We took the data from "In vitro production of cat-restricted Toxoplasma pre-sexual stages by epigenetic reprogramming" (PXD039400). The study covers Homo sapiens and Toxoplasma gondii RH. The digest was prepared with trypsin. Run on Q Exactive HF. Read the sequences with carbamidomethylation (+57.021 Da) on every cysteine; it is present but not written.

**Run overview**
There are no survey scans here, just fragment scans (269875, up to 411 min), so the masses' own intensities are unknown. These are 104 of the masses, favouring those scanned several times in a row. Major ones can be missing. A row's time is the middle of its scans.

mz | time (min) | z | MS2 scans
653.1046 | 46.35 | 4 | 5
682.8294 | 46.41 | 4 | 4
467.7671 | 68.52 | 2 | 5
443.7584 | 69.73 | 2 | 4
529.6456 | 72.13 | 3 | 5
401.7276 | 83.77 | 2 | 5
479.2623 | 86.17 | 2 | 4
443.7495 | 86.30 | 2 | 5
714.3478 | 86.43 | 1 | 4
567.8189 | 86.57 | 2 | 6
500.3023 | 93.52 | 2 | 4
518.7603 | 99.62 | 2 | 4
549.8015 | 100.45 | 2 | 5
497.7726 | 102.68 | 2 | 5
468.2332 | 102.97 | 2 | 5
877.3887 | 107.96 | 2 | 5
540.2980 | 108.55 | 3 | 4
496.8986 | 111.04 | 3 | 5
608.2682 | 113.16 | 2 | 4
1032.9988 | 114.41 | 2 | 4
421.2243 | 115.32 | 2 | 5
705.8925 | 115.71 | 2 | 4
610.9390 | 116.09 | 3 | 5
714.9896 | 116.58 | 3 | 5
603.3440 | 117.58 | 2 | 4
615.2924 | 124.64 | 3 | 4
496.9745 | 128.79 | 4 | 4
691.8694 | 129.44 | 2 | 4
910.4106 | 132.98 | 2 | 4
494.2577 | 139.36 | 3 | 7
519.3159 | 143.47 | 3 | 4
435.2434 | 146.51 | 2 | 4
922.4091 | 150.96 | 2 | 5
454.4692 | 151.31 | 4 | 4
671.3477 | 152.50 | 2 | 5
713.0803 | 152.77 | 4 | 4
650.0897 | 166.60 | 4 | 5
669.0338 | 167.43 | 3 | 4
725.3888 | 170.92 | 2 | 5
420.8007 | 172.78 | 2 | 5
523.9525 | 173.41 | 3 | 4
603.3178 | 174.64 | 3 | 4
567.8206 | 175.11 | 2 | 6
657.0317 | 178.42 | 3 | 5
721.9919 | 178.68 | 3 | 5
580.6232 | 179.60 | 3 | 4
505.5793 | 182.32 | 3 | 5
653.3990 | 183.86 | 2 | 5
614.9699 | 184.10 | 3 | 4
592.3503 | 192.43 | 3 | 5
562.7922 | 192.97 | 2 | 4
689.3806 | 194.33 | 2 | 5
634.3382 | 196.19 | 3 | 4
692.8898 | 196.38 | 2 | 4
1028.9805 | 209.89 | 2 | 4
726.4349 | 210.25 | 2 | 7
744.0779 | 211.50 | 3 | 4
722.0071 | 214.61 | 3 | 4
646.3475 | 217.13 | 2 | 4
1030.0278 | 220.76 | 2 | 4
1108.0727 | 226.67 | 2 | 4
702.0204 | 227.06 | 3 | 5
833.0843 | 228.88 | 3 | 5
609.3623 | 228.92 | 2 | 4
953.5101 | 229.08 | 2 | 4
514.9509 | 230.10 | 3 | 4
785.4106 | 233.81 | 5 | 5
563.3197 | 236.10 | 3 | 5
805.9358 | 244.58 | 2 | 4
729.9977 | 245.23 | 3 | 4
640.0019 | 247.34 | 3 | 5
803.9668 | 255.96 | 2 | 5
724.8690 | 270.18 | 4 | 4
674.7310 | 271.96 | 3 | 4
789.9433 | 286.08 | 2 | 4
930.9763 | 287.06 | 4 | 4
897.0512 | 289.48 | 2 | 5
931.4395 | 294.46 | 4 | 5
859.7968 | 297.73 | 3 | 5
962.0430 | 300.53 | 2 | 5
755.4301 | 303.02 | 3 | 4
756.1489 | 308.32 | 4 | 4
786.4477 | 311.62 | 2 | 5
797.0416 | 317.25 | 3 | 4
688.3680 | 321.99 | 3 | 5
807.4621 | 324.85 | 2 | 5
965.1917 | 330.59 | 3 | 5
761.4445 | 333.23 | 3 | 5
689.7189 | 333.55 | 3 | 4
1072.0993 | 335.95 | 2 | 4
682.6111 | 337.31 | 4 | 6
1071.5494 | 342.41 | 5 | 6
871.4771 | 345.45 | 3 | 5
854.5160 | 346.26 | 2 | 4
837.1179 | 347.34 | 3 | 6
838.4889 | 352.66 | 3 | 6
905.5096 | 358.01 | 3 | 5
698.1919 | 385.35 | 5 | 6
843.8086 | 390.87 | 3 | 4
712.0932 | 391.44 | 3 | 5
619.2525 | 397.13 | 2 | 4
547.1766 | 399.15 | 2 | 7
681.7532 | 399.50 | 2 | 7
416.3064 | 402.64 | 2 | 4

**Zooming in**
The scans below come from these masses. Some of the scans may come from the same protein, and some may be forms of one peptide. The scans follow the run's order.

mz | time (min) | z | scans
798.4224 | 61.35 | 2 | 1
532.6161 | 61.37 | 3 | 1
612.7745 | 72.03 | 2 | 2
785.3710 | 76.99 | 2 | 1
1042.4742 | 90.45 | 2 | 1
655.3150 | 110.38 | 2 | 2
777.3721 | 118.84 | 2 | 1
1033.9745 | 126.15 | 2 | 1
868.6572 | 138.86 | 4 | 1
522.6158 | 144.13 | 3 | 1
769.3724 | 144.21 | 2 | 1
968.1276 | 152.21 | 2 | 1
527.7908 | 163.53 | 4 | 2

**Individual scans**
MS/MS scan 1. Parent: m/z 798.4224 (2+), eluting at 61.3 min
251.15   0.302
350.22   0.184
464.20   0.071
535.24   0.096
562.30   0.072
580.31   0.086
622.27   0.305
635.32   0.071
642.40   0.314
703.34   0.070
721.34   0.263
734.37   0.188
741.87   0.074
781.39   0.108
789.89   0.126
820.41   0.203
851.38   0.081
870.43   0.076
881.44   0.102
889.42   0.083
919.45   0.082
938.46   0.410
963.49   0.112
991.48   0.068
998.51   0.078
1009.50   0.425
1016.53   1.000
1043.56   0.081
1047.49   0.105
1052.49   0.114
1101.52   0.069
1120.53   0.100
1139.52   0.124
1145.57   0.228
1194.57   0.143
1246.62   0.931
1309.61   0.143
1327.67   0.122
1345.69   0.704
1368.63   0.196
Call: LHVTEPVVVSASDDK
ID confidence: 0.99
Protein: Pre-mRNA-processing factor 19 (BN1205_011390, B9PV36, Toxoplasma gondii)
Marked peaks:
464.20,y4
535.24,y5 +A
622.27,y6 +S
721.34,y7 +V
820.41,y8 +V
1016.53,y10 +PV
1145.57,y11 +E
1246.62,y12 +T
1345.69,y13 +V
741.87,y14^2+ +H
251.15,b2 +LH
350.22,b3 +V
580.31,b5 +TE
1327.67,y13-18
562.30,b5-18
Likely co-fragmented peptide: QVTQSYWDTNPTR (2+, m/z 798.38): y6 703.34, y7 889.42, y8 1052.49, y9 1139.52

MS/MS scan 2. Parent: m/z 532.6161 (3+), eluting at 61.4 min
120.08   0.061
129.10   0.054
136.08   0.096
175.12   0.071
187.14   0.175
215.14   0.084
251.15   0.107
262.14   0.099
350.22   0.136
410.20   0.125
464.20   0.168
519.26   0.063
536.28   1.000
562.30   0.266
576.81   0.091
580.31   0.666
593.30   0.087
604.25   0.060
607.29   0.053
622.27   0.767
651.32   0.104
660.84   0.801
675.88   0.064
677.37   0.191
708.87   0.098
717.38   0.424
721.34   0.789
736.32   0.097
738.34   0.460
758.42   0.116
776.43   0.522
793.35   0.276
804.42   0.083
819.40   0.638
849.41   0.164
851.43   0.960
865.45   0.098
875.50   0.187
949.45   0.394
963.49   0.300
The same neutral mass as scan 1, in a different charge state and at about the same time. Recurring here: scan 1's b2, b3, b5, y4, y6 and y7.
Call: LHVTEPVVVSASDDK
ID confidence: 0.99
Protein: Pre-mRNA-processing factor 19 (BN1205_011390, B9PV36, Toxoplasma gondii)
Marked peaks:
262.14,y2 +DK
464.20,y4 +SD
622.27,y6 +SA
721.34,y7 +V
251.15,b2 +LH
350.22,b3 +V
580.31,b5 +TE
677.37,b6 +P
776.43,b7 +V
875.50,b8 +V
129.10,y1-18
604.25,y6-18
562.30,b5-18
758.42,b7-18

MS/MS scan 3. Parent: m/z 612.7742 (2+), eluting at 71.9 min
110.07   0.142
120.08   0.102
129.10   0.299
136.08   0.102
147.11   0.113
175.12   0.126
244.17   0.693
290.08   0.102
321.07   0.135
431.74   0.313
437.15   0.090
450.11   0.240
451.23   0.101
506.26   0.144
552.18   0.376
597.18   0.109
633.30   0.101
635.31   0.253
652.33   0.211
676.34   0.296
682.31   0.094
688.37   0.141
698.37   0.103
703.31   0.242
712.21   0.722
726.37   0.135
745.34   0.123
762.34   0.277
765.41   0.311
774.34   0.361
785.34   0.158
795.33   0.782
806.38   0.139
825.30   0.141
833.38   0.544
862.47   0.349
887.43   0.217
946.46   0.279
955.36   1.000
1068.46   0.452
Call: GVLCCEFDPK
ID confidence: 0.99
Protein: Pre-mRNA-processing factor 19 (BN1205_011390, B9PV36, Toxoplasma gondii)
Marked peaks:
147.11,y1 +K
244.17,y2 +P
506.26,y4 +FD
635.31,y5 +E
795.33,y6 +C
955.36,y7 +C
1068.46,y8 +L
129.10,a2
437.15,internal CEF
450.11,internal CCE
552.18,internal CEFD
597.18,internal CCEF
120.08,immonium F

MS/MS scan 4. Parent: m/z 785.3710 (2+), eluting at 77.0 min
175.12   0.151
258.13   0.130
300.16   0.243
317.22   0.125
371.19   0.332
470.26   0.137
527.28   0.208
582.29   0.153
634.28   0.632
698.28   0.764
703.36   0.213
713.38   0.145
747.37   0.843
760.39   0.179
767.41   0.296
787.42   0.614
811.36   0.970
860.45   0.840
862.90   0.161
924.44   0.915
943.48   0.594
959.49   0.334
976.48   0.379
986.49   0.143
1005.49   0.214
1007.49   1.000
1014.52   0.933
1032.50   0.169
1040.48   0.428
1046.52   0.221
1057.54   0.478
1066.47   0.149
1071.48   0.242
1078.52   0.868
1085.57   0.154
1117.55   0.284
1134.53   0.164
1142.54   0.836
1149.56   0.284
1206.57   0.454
Call: IGEGAAM[Oxidation]LLSSSM[Oxidation]DR
ID confidence: 0.99
Protein: Pre-mRNA-processing factor 19 (BN1205_011390, B9PV36, Toxoplasma gondii)
Marked peaks:
175.12,y1 +R
698.28,y6
811.36,y7 +L
924.44,y8 +L
1071.48,y9 +M[Oxidation]
300.16,b3 +IGE
959.49,b10
1046.52,b11 +S
634.28,y6-64
1007.49,y9-64
1078.52,y10-64
1149.56,y11-64
582.29,b7-64

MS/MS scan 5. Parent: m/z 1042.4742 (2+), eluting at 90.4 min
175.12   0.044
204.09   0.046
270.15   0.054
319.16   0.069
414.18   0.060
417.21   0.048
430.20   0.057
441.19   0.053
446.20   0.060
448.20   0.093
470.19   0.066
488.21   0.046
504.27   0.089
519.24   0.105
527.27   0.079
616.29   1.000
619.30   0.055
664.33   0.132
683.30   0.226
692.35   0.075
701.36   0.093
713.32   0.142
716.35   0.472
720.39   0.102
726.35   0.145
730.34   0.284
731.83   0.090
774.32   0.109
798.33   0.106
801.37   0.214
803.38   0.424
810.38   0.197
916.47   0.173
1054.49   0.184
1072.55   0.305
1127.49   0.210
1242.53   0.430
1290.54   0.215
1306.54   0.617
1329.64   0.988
Call: SLSFQTIDM[Oxidation]NEANPAEGDK via the M+1 peak
ID confidence: 0.90
Protein: Pre-mRNA-processing factor 19 (BN1205_011390, B9PV36, Toxoplasma gondii)
Marked peaks:
319.16,y3 +GDK
448.20,y4 +E
519.24,y5 +A
616.29,y6 +P
730.34,y7 +N
801.37,y8 +A
1306.54,y12
664.33,b6
430.20,y4-18
713.32,y7-17
1127.49,y11-64
1242.53,y12-64
270.15,b3-18
417.21,b4-18
470.19,internal PAEGD

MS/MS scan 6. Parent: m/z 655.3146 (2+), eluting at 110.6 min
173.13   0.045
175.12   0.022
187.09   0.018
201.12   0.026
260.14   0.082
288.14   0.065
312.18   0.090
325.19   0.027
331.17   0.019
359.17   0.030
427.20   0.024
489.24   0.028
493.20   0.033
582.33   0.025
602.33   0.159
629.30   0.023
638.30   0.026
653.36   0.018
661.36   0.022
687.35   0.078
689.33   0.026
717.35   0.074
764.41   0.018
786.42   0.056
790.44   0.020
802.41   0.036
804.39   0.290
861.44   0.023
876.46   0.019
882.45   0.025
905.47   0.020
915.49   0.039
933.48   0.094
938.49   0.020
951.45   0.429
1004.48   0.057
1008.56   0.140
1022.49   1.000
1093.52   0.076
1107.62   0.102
Call: TWAFSDIQEGR
ID confidence: 0.99
Protein: Pre-mRNA-processing factor 19 (BN1205_011390, B9PV36, Toxoplasma gondii)
Marked peaks:
175.12,y1 +R
489.24,y4 +QEG
602.33,y5 +I
717.35,y6 +D
804.39,y7 +S
951.45,y8 +F
1022.49,y9 +A
288.14,b2 +TW
359.17,b3 +A
1004.48,y9-18
260.14,a2

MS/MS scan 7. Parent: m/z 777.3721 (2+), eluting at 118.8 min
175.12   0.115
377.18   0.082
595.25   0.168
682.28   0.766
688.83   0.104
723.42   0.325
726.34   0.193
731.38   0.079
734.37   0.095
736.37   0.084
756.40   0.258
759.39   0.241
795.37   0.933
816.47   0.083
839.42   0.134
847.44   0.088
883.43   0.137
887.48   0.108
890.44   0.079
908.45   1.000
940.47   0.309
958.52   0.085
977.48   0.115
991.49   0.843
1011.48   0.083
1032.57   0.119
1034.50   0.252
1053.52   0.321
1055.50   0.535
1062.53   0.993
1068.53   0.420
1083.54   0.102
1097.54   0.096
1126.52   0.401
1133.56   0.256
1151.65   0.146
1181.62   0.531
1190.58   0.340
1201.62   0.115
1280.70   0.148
Relative to scan 4, this peptide measures about 16.00 Da lighter. The peaks in common include scan 4's y1. Moved by the same mass: scan 4's y6 to 682.28, y7 to 795.37, y8 to 908.45, y9 to 1055.50.
Call: IGEGAAM[Oxidation]LLSSSMDR
ID confidence: 0.99
Protein: Pre-mRNA-processing factor 19 (BN1205_011390, B9PV36, Toxoplasma gondii)
Marked peaks:
175.12,y1 +R
595.25,y5
682.28,y6 +S
795.37,y7 +L
908.45,y8 +L
1055.50,y9 +M[Oxidation]
1126.52,y10 +A
1133.56,b12
890.44,y8-18
991.49,y9-64
1062.53,y10-64
1190.58,y12-64

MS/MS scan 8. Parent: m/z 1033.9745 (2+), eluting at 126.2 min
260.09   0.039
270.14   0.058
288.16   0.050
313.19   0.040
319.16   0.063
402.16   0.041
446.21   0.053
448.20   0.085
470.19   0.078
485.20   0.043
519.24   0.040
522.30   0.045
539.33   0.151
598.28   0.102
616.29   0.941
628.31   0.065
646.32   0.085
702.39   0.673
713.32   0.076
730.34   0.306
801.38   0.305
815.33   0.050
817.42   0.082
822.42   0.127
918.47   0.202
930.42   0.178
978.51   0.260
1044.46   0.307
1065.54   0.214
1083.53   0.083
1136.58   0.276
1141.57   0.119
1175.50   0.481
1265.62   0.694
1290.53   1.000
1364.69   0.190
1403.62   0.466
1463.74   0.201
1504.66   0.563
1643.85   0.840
Call: SLSFQTIDMNEANPAEGDK
ID confidence: 0.99
Protein: Pre-mRNA-processing factor 19 (BN1205_011390, B9PV36, Toxoplasma gondii)
Marked peaks:
319.16,y3 +GDK
448.20,y4 +E
519.24,y5 +A
616.29,y6 +P
730.34,y7 +N
801.38,y8 +A
930.42,y9 +E
1044.46,y10 +N
1175.50,y11 +M
1290.53,y12 +D
1403.62,y13 +I
1504.66,y14 +T
288.16,b3 +SLS
598.28,y6-18
713.32,y7-17
270.14,b3-18
646.32,b6-18
470.19,internal PAEGD

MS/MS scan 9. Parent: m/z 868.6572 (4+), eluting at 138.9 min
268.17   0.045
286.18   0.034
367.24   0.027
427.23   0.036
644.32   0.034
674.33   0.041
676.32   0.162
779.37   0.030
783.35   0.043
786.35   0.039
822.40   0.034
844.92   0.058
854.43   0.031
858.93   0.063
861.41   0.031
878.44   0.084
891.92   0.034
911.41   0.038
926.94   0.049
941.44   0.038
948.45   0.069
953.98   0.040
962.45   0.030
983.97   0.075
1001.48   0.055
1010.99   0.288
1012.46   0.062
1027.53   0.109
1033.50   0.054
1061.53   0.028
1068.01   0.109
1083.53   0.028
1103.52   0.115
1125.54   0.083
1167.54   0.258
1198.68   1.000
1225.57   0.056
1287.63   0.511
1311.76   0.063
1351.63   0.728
Call: SLSFQTIDMNEANPAEGDKQKPEATCVTFDK
ID confidence: 0.60
Alternative assignments: something else (0.40)
Protein: Pre-mRNA-processing factor 19 (BN1205_011390, B9PV36, Toxoplasma gondii), if the peptide is right
Marked peaks:
941.44,y8
1167.54,y10 +PE
926.94,y16^2+
962.45,y17^2+ +A
1010.99,y18^2+ +P
674.33,y18^3+
1068.01,y19^2+ +N
1103.52,y20^2+ +A
Likely co-fragmented peptide: ALTVPELTQQM[Oxidation]FDAR (2+, m/z 868.44): b3 286.18, y6 783.35, y7 911.41, y8 1012.46, y9 1125.54, y11 1351.63

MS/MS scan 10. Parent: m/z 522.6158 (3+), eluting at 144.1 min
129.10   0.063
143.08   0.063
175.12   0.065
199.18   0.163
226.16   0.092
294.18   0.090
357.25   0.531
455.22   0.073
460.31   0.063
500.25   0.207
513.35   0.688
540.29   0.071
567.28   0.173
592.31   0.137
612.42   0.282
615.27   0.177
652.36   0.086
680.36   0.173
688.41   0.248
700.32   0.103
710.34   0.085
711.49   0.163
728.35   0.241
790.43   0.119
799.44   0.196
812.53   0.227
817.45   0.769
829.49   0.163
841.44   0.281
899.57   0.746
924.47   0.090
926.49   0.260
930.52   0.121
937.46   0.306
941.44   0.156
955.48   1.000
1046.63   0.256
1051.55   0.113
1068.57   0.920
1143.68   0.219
Call: AAAANVINLLDHTDK
ID confidence: 0.99
Protein: Pre-mRNA-processing factor 19 (BN1205_011390, B9PV36, Toxoplasma gondii)
Marked peaks:
500.25,y4
615.27,y5 +D
728.35,y6 +L
841.44,y7 +L
955.48,y8 +N
1068.57,y9 +I
143.08,b2 +AA
129.10,y1-18
710.34,y6-18
937.46,y8-18
1051.55,y9-17

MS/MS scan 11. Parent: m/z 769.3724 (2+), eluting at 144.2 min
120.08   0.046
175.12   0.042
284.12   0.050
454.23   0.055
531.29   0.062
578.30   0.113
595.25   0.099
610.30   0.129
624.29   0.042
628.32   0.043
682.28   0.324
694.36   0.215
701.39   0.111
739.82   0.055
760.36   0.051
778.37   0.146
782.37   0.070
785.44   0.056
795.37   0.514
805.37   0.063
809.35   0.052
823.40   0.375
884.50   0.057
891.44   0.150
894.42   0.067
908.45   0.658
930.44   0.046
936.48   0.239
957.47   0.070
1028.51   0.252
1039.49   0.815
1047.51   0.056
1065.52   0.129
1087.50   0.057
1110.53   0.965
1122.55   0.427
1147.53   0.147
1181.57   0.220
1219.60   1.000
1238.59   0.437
Against scan 7, this peptide measures about 16.00 Da lighter. Shared peaks include that scan's y1, y5, y6, y7 and y8. Shifted by that mass: scan 7's y9 to 1039.49, y10 to 1110.53.
Call: IGEGAAMLLSSSMDR
ID confidence: 0.99
Protein: Pre-mRNA-processing factor 19 (BN1205_011390, B9PV36, Toxoplasma gondii)
Marked peaks:
175.12,y1 +R
595.25,y5
682.28,y6 +S
795.37,y7 +L
908.45,y8 +L
1039.49,y9 +M
1110.53,y10 +A
1181.57,y11 +A
1238.59,y12 +G
760.36,prec-18^2+

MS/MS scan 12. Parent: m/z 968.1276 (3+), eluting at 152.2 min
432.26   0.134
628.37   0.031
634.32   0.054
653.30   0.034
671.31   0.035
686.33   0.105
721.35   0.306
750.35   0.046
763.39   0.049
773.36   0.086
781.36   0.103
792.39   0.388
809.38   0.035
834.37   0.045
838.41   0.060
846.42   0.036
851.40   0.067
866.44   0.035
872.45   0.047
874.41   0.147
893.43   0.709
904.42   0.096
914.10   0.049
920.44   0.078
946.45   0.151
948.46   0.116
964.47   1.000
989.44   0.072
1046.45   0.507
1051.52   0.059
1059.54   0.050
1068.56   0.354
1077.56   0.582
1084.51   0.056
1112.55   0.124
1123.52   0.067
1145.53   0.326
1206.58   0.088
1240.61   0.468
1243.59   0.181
Call: GHSGSINQLAFSENGYYLATASSDGTVR
ID confidence: 0.90
Protein: Pre-mRNA-processing factor 19 (BN1205_011390, B9PV36, Toxoplasma gondii)
Marked peaks:
432.26,y4
634.32,y6 +SD
721.35,y7 +S
792.39,y8 +A
893.43,y9 +T
964.47,y10 +A
1077.56,y11 +L
1240.61,y12 +Y
653.30,b7
781.36,b8 +Q
1112.55,b11 +LAF
750.35,b15^2+
946.45,y10-18
1059.54,y11-18
948.46,b10-17

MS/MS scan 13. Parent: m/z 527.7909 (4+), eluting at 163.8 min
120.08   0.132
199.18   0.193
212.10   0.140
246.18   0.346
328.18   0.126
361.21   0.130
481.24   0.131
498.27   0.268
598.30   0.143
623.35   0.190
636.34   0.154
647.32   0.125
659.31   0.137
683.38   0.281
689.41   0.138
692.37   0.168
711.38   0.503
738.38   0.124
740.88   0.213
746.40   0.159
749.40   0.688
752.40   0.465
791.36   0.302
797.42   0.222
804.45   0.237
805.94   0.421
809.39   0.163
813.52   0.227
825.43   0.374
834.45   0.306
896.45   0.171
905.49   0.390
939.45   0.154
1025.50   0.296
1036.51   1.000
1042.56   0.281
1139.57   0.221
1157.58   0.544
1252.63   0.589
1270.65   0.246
Compared with scan 10, the neutral mass is about 542.31 Da heavier. Shifted by that mass: scan 10's y4 to 1042.56 (y9 here), y5 to 1157.58 (y10 here), y6 to 1270.65 (y11 here).
Call: AAAANVINLLDHTDKVTDVK
ID confidence: 0.99
Protein: Pre-mRNA-processing factor 19 (BN1205_011390, B9PV36, Toxoplasma gondii)
Marked peaks:
246.18,y2 +VK
361.21,y3 +D
689.41,y6 +KVT
804.45,y7 +D
905.49,y8 +T
1042.56,y9 +H
1157.58,y10 +D
1270.65,y11 +L
692.37,y12^2+ +L
749.40,y13^2+ +N
805.94,y14^2+ +I
498.27,b6
1139.57,y10-18
1252.63,y11-18
683.38,y12-18^2+
740.88,y13-17^2+
797.42,y14-17^2+
481.24,b6-17

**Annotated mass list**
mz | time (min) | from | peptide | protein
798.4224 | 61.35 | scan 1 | LHVTEPVVVSASDDK | Pre-mRNA-processing factor 19 (B9PV36)
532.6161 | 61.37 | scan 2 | LHVTEPVVVSASDDK | Pre-mRNA-processing factor 19 (B9PV36)
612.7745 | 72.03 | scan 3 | GVLCCEFDPK | Pre-mRNA-processing factor 19 (B9PV36)
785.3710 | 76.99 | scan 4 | IGEGAAM[Oxidation]LLSSSM[Oxidation]DR | Pre-mRNA-processing factor 19 (B9PV36)
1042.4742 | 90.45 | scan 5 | SLSFQTIDM[Oxidation]NEANPAEGDK via the M+1 peak | Pre-mRNA-processing factor 19 (B9PV36)
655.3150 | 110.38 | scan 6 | TWAFSDIQEGR | Pre-mRNA-processing factor 19 (B9PV36)
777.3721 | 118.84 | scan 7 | IGEGAAM[Oxidation]LLSSSMDR | Pre-mRNA-processing factor 19 (B9PV36)
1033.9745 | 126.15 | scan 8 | SLSFQTIDMNEANPAEGDK | Pre-mRNA-processing factor 19 (B9PV36)
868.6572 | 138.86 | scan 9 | SLSFQTIDMNEANPAEGDKQKPEATCVTFDK (uncertain) | Pre-mRNA-processing factor 19 (B9PV36), if the peptide is right
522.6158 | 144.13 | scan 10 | AAAANVINLLDHTDK | Pre-mRNA-processing factor 19 (B9PV36)
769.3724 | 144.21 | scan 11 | IGEGAAMLLSSSMDR | Pre-mRNA-processing factor 19 (B9PV36)
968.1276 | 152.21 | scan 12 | GHSGSINQLAFSENGYYLATASSDGTVR | Pre-mRNA-processing factor 19 (B9PV36)
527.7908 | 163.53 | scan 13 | AAAANVINLLDHTDKVTDVK | Pre-mRNA-processing factor 19 (B9PV36)

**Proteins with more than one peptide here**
- Scans 1, 2, 3, 4, 5, 6, 7, 8, 10, 11, 12 and 13: 8 peptides of Pre-mRNA-processing factor 19 (BN1205_011390, B9PV36, Toxoplasma gondii). These scans cover residues 212-221, 262-276, 322-332, 381-408, 415-433 and 468-502 of its 515 residues. Scan 9 may belong here too.